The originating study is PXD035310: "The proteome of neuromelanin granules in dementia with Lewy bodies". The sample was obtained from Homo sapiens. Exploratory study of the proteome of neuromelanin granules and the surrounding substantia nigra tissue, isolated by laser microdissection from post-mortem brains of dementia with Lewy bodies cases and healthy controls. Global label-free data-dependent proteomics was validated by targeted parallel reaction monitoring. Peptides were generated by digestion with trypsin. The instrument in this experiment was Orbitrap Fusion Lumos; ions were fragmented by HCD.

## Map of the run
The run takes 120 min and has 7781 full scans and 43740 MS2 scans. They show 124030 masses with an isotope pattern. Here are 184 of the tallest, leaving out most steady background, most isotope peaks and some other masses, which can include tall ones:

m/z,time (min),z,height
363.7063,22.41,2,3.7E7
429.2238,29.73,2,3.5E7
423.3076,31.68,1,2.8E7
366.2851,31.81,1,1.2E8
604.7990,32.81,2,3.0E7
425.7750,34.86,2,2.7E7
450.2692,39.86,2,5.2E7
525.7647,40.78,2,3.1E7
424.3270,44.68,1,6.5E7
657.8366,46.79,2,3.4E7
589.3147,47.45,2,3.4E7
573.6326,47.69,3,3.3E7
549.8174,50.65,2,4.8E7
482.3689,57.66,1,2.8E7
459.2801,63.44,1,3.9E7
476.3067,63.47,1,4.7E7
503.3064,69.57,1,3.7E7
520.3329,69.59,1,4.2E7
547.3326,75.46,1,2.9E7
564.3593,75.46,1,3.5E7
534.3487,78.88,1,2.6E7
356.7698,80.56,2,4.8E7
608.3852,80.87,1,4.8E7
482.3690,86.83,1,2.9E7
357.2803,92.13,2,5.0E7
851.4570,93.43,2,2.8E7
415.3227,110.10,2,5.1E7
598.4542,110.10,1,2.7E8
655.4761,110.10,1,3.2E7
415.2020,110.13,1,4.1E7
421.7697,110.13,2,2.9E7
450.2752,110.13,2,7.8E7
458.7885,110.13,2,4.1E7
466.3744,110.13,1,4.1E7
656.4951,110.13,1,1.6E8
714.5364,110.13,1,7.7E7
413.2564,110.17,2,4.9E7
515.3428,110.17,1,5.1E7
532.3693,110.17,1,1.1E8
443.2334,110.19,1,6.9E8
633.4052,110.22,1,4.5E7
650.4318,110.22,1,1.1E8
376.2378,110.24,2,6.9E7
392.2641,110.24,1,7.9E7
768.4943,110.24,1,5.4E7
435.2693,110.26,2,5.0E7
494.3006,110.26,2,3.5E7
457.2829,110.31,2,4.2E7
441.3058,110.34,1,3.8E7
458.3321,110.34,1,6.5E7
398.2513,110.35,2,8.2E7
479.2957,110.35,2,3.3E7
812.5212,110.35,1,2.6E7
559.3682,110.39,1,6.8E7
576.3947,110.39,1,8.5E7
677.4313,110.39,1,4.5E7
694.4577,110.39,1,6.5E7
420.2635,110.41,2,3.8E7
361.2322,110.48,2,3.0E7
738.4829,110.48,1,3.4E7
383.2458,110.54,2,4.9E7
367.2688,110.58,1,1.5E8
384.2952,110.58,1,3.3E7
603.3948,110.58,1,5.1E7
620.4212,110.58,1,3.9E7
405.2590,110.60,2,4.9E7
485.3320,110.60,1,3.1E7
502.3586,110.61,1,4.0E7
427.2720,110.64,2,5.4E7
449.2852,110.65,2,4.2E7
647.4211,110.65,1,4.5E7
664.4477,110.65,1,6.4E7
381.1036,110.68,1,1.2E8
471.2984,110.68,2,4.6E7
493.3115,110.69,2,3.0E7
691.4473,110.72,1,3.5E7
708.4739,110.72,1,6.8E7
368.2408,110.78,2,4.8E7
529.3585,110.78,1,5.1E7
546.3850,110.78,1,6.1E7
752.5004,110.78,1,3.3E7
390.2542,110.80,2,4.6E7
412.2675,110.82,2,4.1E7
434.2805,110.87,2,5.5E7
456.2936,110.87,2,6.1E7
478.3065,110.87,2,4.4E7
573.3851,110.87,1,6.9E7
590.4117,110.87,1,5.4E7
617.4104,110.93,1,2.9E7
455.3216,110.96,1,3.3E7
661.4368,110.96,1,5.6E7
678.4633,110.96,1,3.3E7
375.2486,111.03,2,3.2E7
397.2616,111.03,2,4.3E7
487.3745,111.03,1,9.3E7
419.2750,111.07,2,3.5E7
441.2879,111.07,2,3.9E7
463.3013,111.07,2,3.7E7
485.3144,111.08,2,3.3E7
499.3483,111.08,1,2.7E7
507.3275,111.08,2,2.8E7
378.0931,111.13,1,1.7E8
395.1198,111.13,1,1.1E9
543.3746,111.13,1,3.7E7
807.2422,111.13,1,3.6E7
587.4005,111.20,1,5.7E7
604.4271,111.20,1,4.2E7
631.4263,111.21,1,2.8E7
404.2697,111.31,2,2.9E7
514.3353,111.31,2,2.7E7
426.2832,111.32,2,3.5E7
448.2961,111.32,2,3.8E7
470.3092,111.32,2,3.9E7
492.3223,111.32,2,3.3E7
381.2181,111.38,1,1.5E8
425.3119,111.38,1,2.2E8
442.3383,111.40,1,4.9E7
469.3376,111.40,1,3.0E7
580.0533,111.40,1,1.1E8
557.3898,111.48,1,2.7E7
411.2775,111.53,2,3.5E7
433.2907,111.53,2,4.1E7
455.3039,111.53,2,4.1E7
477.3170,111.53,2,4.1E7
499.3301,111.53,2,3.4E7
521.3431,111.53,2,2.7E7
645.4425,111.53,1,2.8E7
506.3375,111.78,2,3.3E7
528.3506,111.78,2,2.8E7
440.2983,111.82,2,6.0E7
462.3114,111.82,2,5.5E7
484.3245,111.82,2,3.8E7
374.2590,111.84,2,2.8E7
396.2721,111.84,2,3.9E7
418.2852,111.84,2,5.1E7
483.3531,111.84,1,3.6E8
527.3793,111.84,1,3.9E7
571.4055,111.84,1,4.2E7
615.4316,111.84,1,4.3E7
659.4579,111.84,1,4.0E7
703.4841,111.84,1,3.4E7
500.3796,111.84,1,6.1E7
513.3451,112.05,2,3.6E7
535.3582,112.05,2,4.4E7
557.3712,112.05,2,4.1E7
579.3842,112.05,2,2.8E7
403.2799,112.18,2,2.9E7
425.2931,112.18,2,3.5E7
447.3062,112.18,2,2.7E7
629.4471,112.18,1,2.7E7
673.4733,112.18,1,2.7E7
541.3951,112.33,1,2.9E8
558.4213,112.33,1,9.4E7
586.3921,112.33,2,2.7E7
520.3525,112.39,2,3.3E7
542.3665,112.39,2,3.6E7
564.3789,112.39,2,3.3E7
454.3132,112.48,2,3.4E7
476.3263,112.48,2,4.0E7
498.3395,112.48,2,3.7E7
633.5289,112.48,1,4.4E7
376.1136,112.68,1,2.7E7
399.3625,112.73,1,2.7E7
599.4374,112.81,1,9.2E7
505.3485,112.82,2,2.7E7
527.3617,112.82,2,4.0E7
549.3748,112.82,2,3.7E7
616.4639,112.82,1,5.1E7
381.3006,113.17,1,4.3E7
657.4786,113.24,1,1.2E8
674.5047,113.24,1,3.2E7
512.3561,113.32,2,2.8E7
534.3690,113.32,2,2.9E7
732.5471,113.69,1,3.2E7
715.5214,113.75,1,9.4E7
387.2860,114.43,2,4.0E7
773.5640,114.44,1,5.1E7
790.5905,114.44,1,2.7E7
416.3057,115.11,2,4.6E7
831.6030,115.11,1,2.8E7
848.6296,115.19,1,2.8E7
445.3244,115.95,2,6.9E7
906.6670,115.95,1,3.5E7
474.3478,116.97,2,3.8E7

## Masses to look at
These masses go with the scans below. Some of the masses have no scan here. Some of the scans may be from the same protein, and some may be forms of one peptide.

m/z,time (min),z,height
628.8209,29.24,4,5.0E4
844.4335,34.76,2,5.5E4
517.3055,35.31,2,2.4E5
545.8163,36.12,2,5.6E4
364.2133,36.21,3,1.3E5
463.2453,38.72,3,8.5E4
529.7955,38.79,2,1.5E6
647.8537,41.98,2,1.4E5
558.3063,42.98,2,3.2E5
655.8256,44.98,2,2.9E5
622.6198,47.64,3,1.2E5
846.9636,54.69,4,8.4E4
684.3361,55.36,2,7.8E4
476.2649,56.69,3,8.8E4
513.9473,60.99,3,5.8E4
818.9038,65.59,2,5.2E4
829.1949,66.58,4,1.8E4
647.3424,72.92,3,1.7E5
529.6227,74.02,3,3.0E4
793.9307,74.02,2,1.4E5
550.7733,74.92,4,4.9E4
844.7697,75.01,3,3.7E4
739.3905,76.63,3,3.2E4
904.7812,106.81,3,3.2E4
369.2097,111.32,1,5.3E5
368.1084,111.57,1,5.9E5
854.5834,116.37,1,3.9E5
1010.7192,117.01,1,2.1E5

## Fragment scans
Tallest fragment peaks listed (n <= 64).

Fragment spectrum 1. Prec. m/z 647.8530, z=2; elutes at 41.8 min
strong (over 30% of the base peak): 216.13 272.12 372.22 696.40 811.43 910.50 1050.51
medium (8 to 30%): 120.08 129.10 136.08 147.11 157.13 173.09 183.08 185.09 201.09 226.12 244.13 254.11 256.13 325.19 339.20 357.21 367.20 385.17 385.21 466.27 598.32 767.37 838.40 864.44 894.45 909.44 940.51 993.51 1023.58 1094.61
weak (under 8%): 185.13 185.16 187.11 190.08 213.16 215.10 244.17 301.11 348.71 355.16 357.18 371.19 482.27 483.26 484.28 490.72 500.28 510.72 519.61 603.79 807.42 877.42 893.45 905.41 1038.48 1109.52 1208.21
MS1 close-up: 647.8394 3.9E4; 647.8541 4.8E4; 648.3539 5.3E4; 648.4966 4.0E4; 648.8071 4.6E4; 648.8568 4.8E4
Identified fragments:
ion	m/z
y1	147.11
y3	372.22
y4	500.28
y6	696.40
y6^2	348.71
y7	811.43
y8	910.50
y9	1023.58
b2	201.09
b3	272.12
b4	385.21
b5	484.28
y1-18	129.10
y4-18	482.27
y4-17	483.26
b2-18	183.08
b3-18	254.11
b4-18	367.20
b5-18	466.27
a2	173.09
a3	244.13
a4	357.21
int(AI-28)	157.13
int(AI)	185.13
int(IV-28)	185.16
int(VD-28)	187.11
int(IV)	213.16
int(VD)	215.10
int(QP)	226.12
int(PVQ)	325.19
Best hit: EAAIVDPVQPQK
Estimated confidence: near certain, 99%

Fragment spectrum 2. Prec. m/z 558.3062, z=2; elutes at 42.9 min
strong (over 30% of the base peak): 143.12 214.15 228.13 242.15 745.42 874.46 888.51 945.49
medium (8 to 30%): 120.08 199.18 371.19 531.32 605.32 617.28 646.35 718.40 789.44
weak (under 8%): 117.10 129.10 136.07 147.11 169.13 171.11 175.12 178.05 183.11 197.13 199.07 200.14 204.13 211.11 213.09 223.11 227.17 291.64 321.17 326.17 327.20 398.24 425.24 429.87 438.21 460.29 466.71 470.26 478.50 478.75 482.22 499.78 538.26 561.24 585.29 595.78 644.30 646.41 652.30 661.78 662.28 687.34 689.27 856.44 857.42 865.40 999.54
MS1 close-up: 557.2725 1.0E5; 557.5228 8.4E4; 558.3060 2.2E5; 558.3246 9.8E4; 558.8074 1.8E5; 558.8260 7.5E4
Identified fragments:
ion	m/z
y1	175.12
y4	460.29
y5	531.32
y6	646.35
y7	745.42
y8	874.46
y9	945.49
b1	171.11
b2	242.15
b3	371.19
b4	470.26
b5	585.29
a1	143.12
a2	214.15
Best hit: (cam)-IAEVDASVVR
Estimated confidence: very likely, 85%

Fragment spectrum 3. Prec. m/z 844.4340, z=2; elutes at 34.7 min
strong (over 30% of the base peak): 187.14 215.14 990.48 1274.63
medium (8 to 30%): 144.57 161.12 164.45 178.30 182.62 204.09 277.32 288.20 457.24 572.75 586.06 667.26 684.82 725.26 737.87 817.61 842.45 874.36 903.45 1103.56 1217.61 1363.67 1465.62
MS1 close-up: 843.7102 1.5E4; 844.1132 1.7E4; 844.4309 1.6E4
Identified fragments:
ion	m/z
y8	903.45
y9	990.48
y10	1103.56
y11	1217.61
y12	1274.63
b2	215.14
a2	187.14
Best hit: TIAQGNLSNTD(cam)VQAAK
Estimated confidence: long shot, 25%

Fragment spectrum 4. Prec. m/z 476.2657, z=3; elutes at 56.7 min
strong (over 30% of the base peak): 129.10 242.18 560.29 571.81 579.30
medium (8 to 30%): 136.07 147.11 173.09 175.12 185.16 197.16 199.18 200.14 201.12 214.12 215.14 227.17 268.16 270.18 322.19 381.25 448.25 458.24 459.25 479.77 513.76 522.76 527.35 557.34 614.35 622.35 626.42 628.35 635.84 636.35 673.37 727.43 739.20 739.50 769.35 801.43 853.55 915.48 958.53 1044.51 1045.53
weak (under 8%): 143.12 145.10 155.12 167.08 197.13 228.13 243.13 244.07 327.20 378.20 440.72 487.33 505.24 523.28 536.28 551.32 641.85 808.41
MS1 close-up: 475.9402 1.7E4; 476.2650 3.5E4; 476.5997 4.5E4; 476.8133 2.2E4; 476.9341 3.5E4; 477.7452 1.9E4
Identified fragments:
ion	m/z
y1	175.12
y2	322.19
y3	459.25
y4	560.29
y5	673.37
y6	801.43
y7	915.48
y7^2	458.24
y8	1044.51
y8^2	522.76
y9^2	579.30
y10^2	635.84
b2	270.18
y8-18^2	513.76
a1	129.10
a2	242.18
int(IT-18)	197.13
int(LL-28)	199.18
int(IT)	215.14
int(LL)	227.17
int(LE)	243.13
y10^2 13C	636.35
Best hit: (cam)-VLLENQITHFR
Estimated confidence: very likely, 85%

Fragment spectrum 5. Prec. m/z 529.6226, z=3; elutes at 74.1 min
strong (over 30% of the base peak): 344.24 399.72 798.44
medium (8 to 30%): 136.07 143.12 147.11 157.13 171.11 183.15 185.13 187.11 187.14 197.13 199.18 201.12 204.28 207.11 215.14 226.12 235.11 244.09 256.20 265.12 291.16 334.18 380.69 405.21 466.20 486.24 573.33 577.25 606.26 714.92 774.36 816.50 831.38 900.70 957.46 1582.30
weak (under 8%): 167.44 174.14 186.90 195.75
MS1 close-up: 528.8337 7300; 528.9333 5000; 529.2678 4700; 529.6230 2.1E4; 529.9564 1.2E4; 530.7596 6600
Identified fragments:
ion	m/z
y5	573.33
y7	798.44
y7^2	399.72
b2	235.11
b3	334.18
b4	405.21
a2	207.11
imm. Y	136.07
Best hit: AYVAVDGIPQGVLER
Estimated confidence: very likely, 90%

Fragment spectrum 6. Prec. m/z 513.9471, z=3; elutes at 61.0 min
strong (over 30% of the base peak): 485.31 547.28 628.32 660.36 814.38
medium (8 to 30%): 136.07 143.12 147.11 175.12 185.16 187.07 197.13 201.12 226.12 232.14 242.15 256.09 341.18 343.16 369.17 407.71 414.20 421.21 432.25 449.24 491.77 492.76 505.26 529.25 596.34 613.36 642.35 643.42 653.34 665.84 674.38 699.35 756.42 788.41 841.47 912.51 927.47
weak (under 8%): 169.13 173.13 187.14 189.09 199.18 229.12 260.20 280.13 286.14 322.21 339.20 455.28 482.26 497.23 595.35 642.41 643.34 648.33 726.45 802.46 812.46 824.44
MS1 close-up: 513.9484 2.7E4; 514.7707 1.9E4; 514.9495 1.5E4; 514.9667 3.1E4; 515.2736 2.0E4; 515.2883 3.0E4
Identified fragments:
ion	m/z
y1	147.11
y2	260.20
y4	485.31
y5	613.36
y6	726.45
y7	841.47
y8	912.51
b3	529.25
b4	628.32
b5	699.35
b6	814.38
b7	927.47
y5-17	596.34
y7-17	824.44
int(VAD)	286.14
int(LQP)	339.20
Best hit: (cam)-RWEVADLQPQLK
Estimated confidence: likely, 65%

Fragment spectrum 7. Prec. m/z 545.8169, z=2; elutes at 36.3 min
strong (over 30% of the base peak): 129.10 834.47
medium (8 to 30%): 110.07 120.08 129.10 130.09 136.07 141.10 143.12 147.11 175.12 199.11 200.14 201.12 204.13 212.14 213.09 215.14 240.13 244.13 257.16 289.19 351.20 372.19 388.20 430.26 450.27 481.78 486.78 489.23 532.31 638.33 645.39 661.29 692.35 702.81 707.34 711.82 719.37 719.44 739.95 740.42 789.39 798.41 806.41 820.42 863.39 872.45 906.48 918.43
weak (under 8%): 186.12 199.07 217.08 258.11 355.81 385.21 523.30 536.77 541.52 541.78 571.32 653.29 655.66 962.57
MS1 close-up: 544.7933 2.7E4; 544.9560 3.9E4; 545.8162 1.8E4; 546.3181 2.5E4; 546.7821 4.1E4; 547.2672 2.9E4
Identified fragments:
ion	m/z
y1	147.11
y2	204.13
y3	351.20
y4	450.27
y7	719.44
y8	834.47
y9	962.57
y9^2	481.78
b2	257.16
b3	372.19
b7	740.42
y1-18	129.10
y1-17	130.09
y2-18	186.12
y5-17	532.31
y6-17	645.39
b2-17	240.13
int(DGLV)	385.21
imm. F	120.08
Best hit: (cam)-AKDGLVVFGK
Estimated confidence: very likely, 85%

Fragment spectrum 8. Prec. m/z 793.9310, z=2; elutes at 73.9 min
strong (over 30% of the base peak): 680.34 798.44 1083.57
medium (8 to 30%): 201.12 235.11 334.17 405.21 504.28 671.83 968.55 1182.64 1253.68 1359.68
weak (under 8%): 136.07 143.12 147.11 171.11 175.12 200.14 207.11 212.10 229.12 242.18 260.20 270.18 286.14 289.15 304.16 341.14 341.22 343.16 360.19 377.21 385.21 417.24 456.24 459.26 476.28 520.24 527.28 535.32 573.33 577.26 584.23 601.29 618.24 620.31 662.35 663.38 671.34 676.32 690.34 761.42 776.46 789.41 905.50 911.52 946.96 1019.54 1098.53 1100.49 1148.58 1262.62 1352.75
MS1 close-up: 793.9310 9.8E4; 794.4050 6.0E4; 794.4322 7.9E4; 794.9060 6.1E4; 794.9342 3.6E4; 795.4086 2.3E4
Same neutral mass as scan 5, in a different charge state and at about the same time. The peaks in common include that scan's b2, b3, b4, y5 and y7.
Identified fragments:
ion	m/z
y1	175.12
y2	304.16
y3	417.24
y5	573.33
y7	798.44
y8	911.52
y9	968.55
y10	1083.57
y11	1182.64
y12	1253.68
y13	1352.75
b2	235.11
b3	334.17
b4	405.21
b5	504.28
b7	676.32
b8	789.41
b6-18	601.29
a2	207.11
a4	377.21
a5	476.28
a8	761.42
int(VA-28)	143.12
int(VA)	171.11
int(VAV)	270.18
int(AVD)	286.14
int(AVDG)	343.16
int(VAVD)	385.21
imm. Y	136.07
Best hit: AYVAVDGIPQGVLER
Estimated confidence: near certain, 99%

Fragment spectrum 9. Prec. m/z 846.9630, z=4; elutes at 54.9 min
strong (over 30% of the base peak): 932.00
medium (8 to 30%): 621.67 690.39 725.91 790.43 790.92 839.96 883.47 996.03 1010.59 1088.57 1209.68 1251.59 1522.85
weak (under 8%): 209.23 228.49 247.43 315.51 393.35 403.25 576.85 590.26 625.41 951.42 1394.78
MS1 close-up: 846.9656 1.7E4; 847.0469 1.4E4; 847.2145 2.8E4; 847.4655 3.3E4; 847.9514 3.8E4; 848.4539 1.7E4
Identified fragments:
ion	m/z
y7	790.43
y13^2	690.39
y14^2	725.91
y16^2	839.96
y17^2	883.47
y18^2	932.00
y18^3	621.67
y19^2	996.03
y22^2	1088.57
b6	625.41
b10	1010.59
b12	1209.68
b15	1394.78
b16	1522.85
Best hit: KILAAQGQLSAQGGAQPSVEAPAAPRPTATQLTR
Estimated confidence: very likely, 90%

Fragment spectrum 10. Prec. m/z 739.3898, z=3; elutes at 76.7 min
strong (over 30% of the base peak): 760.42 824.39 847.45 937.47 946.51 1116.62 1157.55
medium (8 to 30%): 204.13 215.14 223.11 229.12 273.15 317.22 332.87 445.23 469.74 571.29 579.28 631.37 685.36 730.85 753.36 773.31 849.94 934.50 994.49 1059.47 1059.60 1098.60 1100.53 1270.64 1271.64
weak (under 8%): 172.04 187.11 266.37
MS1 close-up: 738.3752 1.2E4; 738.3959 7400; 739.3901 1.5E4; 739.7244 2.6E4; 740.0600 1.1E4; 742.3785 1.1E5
Identified fragments: no ion series assigned
Best hit: no reliable match

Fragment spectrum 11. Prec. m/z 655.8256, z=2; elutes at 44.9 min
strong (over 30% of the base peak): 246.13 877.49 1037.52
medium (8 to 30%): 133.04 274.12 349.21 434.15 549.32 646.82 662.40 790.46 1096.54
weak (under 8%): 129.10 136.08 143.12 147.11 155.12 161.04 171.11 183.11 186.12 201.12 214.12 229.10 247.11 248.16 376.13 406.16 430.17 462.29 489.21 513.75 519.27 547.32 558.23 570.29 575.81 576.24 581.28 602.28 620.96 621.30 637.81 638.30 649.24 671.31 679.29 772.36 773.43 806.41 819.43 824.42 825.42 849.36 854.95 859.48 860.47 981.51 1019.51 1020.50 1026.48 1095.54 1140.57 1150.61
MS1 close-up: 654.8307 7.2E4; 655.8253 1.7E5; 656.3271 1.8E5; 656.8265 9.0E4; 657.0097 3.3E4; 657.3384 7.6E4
Identified fragments:
ion	m/z
y1	147.11
y2	248.16
y3	349.21
y4	462.29
y5	549.32
y6	662.40
y7	790.46
y8	877.49
y9	1037.52
y9^2	519.27
y10	1150.61
y10^2	575.81
b2	274.12
b3	434.15
b5	649.24
b7	849.36
y1-18	129.10
y7-17	773.43
y8-18	859.48
y8-17	860.47
y9-18	1019.51
y9-17	1020.50
a1	133.04
a2	246.13
a3	406.16
prec-18^2	646.82
int(LS-18)	183.11
int(LS)	201.12
int(C(cam)SQ)	376.13
int(IC(cam)SQ)	489.21
Best hit: C(cam)IC(cam)SQLSLTTK
Estimated confidence: near certain, 99%

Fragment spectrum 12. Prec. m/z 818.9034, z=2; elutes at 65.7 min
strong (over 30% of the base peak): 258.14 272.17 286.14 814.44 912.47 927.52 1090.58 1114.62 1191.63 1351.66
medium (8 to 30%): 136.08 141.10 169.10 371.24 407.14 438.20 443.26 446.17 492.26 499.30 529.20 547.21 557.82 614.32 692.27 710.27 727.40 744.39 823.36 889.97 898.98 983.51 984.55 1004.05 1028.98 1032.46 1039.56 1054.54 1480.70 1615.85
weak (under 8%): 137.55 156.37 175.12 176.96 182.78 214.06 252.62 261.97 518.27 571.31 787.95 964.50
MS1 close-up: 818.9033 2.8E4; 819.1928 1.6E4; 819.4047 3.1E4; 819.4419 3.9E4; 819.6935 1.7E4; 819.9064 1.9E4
Identified fragments:
ion	m/z
y1	175.12
y2	272.17
y3	371.24
y4	499.30
y5	614.32
y6	727.40
y7	814.44
y8	927.52
y9	1090.58
y10	1191.63
y11	1351.66
y12	1480.70
b2	286.14
b3	446.17
b4	547.21
b5	710.27
b6	823.36
b4-18	529.20
b5-18	692.27
a2	258.14
imm. Y	136.08
Best hit: (cam)-VEC(cam)TYISIDQVPR
Estimated confidence: very likely, 85%

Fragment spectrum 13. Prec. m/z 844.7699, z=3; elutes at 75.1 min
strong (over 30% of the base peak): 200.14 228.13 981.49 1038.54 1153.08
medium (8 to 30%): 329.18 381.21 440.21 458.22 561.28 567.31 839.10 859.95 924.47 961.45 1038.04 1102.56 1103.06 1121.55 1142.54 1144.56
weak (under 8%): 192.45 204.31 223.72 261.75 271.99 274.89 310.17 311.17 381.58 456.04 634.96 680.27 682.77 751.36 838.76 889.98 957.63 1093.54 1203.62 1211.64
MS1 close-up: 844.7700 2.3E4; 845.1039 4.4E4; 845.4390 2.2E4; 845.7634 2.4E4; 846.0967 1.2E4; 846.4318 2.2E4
Identified fragments:
ion	m/z
y2	310.17
y3	381.21
y5	567.31
y15^2	859.95
y16^2	924.47
y17^2	981.49
y18^2	1038.04
y19^2	1102.56
y20^2	1153.08
b2	228.13
b3	329.18
b4	458.22
y20-17^2	1144.56
b3-18	311.17
b4-18	440.21
b10-18	1093.54
b20-18^2	1103.06
a2	200.14
prec-18^3	838.76
prec-17^3	839.10
y18^2 13C	1038.54
Best hit: (cam)-AVTELNEPLSNEDRNLLSVAYK
Estimated confidence: long shot, 35%

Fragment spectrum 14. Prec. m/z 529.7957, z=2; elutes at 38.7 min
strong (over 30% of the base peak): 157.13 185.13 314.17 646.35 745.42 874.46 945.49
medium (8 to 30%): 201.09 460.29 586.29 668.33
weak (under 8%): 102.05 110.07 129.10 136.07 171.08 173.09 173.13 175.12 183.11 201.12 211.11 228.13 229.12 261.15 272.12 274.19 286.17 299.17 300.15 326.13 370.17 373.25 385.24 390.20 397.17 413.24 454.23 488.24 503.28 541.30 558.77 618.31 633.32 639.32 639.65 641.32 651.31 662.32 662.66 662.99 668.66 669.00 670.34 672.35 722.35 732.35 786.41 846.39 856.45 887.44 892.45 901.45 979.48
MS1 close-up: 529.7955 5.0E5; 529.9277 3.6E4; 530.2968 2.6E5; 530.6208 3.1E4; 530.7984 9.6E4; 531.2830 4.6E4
Against scan 2, the neutral mass is about 57.02 Da lighter. Recurring here: scan 2's y1, y4, y6, y7, y8 and y9. Shifted by that mass: that scan's b2 to 185.13, b3 to 314.17, b4 to 413.24.
Identified fragments:
ion	m/z
y1	175.12
y2	274.19
y3	373.25
y4	460.29
y6	646.35
y7	745.42
y8	874.46
y9	945.49
b2	185.13
b3	314.17
b4	413.24
y8-18	856.45
a2	157.13
a3	286.17
a4	385.24
int(AE-28)	173.09
int(AE)	201.09
int(EV-28)	201.12
int(EV-18)	211.11
int(EV)	229.12
int(AEV)	300.15
imm. E	102.05
Best hit: IAEVDASVVR
Estimated confidence: near certain, 99%
Probably co-isolated: VQALEEANNDLENK (3+, m/z 529.59): b2 228.13, y2 261.15, b3 299.17, y3 390.20, y4 503.28, b5 541.30, y5 618.31, b6 670.34, y6 732.35, y7 846.39

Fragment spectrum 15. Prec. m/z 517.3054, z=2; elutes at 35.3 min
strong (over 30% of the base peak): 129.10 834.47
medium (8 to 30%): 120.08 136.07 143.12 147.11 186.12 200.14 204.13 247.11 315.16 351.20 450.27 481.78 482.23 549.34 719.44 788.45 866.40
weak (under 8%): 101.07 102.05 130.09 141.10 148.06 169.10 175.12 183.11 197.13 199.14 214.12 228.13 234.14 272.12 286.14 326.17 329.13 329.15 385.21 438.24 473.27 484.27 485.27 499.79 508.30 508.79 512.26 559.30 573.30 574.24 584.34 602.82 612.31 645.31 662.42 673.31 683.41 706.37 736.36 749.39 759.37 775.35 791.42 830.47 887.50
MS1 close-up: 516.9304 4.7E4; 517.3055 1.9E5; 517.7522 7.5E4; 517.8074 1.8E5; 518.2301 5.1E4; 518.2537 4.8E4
Compared with scan 7, this peptide measures about 57.02 Da lighter. Recurring here: that scan's y1, y2, y3, y4, y7, y8 and y9^2. Moved by the same mass: that scan's b2 to 200.14, b3 to 315.16, b7 to 683.41.
Identified fragments:
ion	m/z
y1	147.11
y2	204.13
y3	351.20
y4	450.27
y5	549.34
y6	662.42
y7	719.44
y8	834.47
y9^2	481.78
b2	200.14
b3	315.16
b5	485.27
b6	584.34
b7	683.41
b8	830.47
b9	887.50
y1-18	129.10
y1-17	130.09
y2-18	186.12
y9-17^2	473.27
b2-17	183.11
prec-18^2	508.30
prec-17^2	508.79
int(VV)	199.14
int(DGL)	286.14
int(DGLV)	385.21
imm. F	120.08
Best hit: AKDGLVVFGK
Estimated confidence: near certain, 99%

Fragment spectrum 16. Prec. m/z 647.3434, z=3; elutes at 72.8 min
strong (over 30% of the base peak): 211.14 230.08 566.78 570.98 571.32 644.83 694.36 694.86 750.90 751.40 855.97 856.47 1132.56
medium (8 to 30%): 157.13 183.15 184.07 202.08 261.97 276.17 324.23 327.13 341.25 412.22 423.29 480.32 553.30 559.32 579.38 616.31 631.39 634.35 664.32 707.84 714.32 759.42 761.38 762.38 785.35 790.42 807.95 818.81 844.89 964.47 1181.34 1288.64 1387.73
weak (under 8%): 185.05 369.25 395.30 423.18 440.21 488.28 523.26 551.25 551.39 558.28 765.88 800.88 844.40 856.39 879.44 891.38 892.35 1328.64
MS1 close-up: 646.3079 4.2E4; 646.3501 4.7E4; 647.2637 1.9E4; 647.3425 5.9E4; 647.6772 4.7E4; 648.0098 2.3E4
Identified fragments:
ion	m/z
y5	634.35
y8	964.47
y10	1132.56
y10^2	566.78
y11^2	616.31
y12	1288.64
y12^2	644.83
y13	1387.73
y13^2	694.36
y14^2	750.90
y16^2	855.97
y16^3	570.98
b2	230.08
b3	327.13
b4	440.21
b5	553.30
b4-17	423.18
a2	202.08
a4	412.22
int(PLL)	324.23
int(LVGV)	369.25
int(PLLV)	423.29
int(PLLVG)	480.32
int(PLLVGV)	579.38
y16^3 13C	571.32
y13^2 13C	694.86
y14^2 13C	751.40
y16^2 13C	856.47
Best hit: NDPLLVGVPASENPFKDK
Estimated confidence: near certain, 99%

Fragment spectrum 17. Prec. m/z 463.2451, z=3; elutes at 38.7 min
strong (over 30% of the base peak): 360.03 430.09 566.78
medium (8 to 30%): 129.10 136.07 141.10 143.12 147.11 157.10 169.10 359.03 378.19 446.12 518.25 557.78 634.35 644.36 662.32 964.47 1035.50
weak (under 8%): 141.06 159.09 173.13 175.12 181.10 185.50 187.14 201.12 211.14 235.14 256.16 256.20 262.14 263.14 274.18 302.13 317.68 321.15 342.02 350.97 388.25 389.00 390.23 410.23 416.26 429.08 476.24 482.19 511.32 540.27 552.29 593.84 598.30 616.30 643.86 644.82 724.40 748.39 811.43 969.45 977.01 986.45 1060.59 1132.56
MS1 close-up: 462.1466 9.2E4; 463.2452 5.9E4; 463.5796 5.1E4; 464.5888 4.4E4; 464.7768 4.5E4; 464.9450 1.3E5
Relative to scan 16, this peptide measures about 552.29 Da lighter. Recurring here: that scan's y5, y8, y10, y10^2 and y12^2.
Identified fragments:
ion	m/z
y1	147.11
y2	262.14
y3	390.23
y5	634.35
y5^2	317.68
y6	748.39
y8	964.47
y9	1035.50
y9^2	518.25
y10	1132.56
y10^2	566.78
y10^3	378.19
y12^2	644.82
b2	157.10
b3	256.16
y10-18^2	557.78
a2	129.10
int(PA-28)	141.10
int(PA)	169.10
Best hit: VGVPASENPFKDK
Estimated confidence: near certain, 99%

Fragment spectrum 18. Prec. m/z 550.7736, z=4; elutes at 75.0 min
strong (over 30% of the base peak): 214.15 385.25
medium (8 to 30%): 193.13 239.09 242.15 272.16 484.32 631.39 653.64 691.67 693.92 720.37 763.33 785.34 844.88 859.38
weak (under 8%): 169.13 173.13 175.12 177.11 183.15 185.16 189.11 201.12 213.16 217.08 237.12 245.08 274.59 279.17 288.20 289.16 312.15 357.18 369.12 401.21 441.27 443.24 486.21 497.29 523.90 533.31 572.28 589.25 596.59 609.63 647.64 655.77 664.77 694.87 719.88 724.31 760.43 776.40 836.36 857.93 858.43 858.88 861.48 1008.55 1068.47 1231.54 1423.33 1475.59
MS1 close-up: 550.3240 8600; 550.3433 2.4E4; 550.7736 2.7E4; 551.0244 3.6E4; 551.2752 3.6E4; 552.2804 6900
Identified fragments:
ion	m/z
y1	175.12
y2	288.20
y3	385.25
y3^2	193.13
y4	484.32
y5	631.39
y6	760.43
y7	861.48
y8	1008.55
y11^2	694.87
y12^2	776.40
y13^2	857.93
y13^3	572.28
y15^3	653.64
b2	242.15
b3	357.18
b4	486.21
b12^2	785.34
b12^3	523.90
b13^2	858.88
a2	214.15
int(DE-28)	217.08
int(DE)	245.08
y13^2 13C	858.43
b13^2 13C	859.38
Best hit: (cam)-ALDEYYDKHFTEFVPLR
Estimated confidence: likely, 65%

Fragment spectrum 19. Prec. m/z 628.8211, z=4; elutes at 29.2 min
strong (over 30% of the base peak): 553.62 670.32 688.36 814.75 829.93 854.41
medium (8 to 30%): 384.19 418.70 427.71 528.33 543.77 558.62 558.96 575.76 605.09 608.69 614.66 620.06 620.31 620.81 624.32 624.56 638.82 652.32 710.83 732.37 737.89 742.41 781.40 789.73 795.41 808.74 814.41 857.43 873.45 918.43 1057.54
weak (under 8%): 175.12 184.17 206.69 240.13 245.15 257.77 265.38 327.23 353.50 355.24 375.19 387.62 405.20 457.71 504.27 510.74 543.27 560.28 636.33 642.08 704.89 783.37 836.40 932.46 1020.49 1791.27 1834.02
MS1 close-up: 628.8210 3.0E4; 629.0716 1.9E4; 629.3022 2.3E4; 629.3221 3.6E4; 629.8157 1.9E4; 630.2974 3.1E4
Identified fragments:
ion	m/z
y1	175.12
y7	932.46
y10^2	638.82
y11^2	688.36
y12^2	737.89
y13^2	781.40
y14^2	829.93
y14^3	553.62
y15^2	873.45
y19^2	1057.54
y22^3	795.41
y23^3	814.41
b8	670.32
b9^2	384.19
b10	854.41
b10^2	427.71
b8-18	652.32
b9-18^2	375.19
b10-18	836.40
b10-18^2	418.70
b12-18	1020.49
b12-18^2	510.74
b13-18^2	560.28
prec-18^4	624.32
prec-17^4	624.56
y23^3 13C	814.75
Best hit: AGGGRPSSPSPSVVSEKEKEELER
Estimated confidence: near certain, 99%

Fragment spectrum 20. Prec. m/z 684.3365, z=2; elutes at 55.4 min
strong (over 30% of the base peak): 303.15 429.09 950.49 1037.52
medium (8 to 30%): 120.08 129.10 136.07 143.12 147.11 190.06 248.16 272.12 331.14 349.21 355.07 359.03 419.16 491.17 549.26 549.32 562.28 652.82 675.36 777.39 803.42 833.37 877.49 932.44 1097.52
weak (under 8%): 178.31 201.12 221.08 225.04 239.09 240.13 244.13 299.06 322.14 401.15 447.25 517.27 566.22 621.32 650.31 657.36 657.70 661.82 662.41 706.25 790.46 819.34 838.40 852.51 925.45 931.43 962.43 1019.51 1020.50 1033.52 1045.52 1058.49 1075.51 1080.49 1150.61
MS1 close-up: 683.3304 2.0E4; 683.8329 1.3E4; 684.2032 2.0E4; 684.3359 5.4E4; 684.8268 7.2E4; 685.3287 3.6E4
Against scan 11, the neutral mass is about 57.02 Da heavier. The peaks in common include scan 11's y2, y3, y5, y6, y7, y8, y9 and y10. Moved by the same mass: that scan's b2 to 331.14, b3 to 491.17, b5 to 706.25.
Identified fragments:
ion	m/z
y1	147.11
y2	248.16
y3	349.21
y5	549.32
y6	662.41
y7	790.46
y8	877.49
y9	1037.52
y10	1150.61
b2	331.14
b3	491.17
b5	706.25
b6	819.34
y1-18	129.10
y9-18	1019.51
y9-17	1020.50
a1	190.06
a2	303.15
int(LS)	201.12
Best hit: (cam)-C(cam)IC(cam)SQLSLTTK
Estimated confidence: very likely, 90%

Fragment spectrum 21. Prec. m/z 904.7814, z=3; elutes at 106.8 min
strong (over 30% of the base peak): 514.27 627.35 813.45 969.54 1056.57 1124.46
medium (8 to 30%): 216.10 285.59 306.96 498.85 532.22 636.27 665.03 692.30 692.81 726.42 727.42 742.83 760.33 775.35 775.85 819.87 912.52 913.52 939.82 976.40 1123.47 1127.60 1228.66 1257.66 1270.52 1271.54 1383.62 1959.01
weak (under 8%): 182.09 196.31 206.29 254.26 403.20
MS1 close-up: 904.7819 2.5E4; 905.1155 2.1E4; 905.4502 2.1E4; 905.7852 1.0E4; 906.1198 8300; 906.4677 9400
Identified fragments:
ion	m/z
y4	514.27
y5	627.35
y6	726.42
y7	813.45
y8	912.52
y9	969.54
y10	1056.57
y11	1127.60
y12	1228.66
b2	216.10
b5	532.22
b7	760.33
b9	976.40
b10	1123.47
b11	1270.52
b12	1383.62
b10 13C	1124.46
Best hit: (cam)-ASGVC(cam)IDSEFFLTTASGVSVLPQNR
Estimated confidence: toss-up, 60%

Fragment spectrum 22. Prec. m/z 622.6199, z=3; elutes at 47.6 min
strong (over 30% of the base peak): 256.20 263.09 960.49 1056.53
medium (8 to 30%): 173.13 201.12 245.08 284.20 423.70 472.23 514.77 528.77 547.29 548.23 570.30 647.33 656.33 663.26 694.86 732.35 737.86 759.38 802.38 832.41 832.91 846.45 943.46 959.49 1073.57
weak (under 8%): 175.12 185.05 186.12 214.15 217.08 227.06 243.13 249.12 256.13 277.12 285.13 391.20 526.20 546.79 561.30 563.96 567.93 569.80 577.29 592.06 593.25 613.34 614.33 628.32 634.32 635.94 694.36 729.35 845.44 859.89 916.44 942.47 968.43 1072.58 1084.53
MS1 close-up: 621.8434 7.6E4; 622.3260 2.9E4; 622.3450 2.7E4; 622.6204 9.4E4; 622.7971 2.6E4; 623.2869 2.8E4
Identified fragments:
ion	m/z
y2	263.09
b2	285.13
b6	732.35
b7^2	423.70
b8	943.46
b8^2	472.23
b9	1056.53
b9^2	528.77
b10^2	577.29
b12^2	656.33
b13^2	737.86
b14^2	802.38
b15^2	859.89
y2-18	245.08
b12-18^2	647.33
b13-17^2	729.35
int(PTG)	256.13
int(PTGYE)	548.23
int(PTGYED)	663.26
Best hit: FHNPHVNPLPTGYEDE
Estimated confidence: near certain, 99%

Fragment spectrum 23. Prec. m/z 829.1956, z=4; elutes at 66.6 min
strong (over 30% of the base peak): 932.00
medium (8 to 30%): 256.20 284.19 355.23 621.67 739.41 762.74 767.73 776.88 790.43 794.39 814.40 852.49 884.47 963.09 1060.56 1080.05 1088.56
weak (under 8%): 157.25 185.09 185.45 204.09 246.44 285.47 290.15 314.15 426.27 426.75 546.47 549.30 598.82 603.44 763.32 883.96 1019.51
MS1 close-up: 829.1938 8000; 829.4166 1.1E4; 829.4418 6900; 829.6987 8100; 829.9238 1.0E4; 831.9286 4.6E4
Identified fragments:
ion	m/z
y7	790.43
y18^2	932.00
y18^3	621.67
y22^2	1088.56
b2	284.19
b3	355.23
b4	426.27
b7	739.41
b8	852.49
y22-17^2	1080.05
a2	256.20
int(PS)	185.09
int(QGQ)	314.15
Best hit: (cam)-ILAAQGQLSAQGGAQPSVEAPAAPRPTATQLTR
Estimated confidence: toss-up, 40%

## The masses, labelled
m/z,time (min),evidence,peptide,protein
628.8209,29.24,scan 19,AGGGRPSSPSPSVVSEKEKEELER,CADPS
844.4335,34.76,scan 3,TIAQGNLSNTD(cam)VQAAK (only a guess),"UQCRC2, if the peptide is right"
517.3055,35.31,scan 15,AKDGLVVFGK,SCRN1
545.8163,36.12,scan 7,(cam)-AKDGLVVFGK,SCRN1
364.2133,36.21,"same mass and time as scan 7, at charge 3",(cam)-AKDGLVVFGK,SCRN1
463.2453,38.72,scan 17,VGVPASENPFKDK,GNG7
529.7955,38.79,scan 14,IAEVDASVVR,UQCRC1
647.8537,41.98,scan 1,EAAIVDPVQPQK,HAGH
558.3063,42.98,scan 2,(cam)-IAEVDASVVR,UQCRC1
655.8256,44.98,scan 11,C(cam)IC(cam)SQLSLTTK,SCRN1
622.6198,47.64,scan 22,FHNPHVNPLPTGYEDE,COX6A1
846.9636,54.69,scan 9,KILAAQGQLSAQGGAQPSVEAPAAPRPTATQLTR,SLC25A22
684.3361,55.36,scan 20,(cam)-C(cam)IC(cam)SQLSLTTK,SCRN1
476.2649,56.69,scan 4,(cam)-VLLENQITHFR,CADPS
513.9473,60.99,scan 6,(cam)-RWEVADLQPQLK (uncertain),"UQCRC2, if the peptide is right"
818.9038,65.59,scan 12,(cam)-VEC(cam)TYISIDQVPR,SCRN1
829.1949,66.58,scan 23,(cam)-ILAAQGQLSAQGGAQPSVEAPAAPRPTATQLTR (only a guess),"SLC25A22, if the peptide is right"
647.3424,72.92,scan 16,NDPLLVGVPASENPFKDK,GNG7
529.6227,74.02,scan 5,AYVAVDGIPQGVLER,GLB1
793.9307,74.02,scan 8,AYVAVDGIPQGVLER,GLB1
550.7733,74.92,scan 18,(cam)-ALDEYYDKHFTEFVPLR (uncertain),"ATP6V1A, if the peptide is right"
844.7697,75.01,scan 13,(cam)-AVTELNEPLSNEDRNLLSVAYK (only a guess),"YWHAH, if the peptide is right"
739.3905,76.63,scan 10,unknown,-
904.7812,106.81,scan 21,(cam)-ASGVC(cam)IDSEFFLTTASGVSVLPQNR (uncertain),"SCRN1, if the peptide is right"
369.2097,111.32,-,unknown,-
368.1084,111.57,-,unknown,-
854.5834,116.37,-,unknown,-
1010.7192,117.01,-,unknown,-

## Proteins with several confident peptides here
- Scans 4 and 19: 2 peptides of Calcium-dependent secretion activator 1 (CADPS, Q9ULU8). These scans cover residues 84-107 and 788-798 of its 1353 residues.
- Scans 7, 11, 12, 15 and 20: 3 peptides of Secernin-1 (SCRN1, Q12765). These scans cover residues 17-26, 52-64 and 186-196 of its 414 residues. Scan 21 may belong here too.
- Scans 16 and 17: 2 peptides of Guanine nucleotide-binding protein G(I)/G(S)/G(O) subunit gamma-7 (GNG7, O60262). These scans cover residues 45-62 of its 68 residues.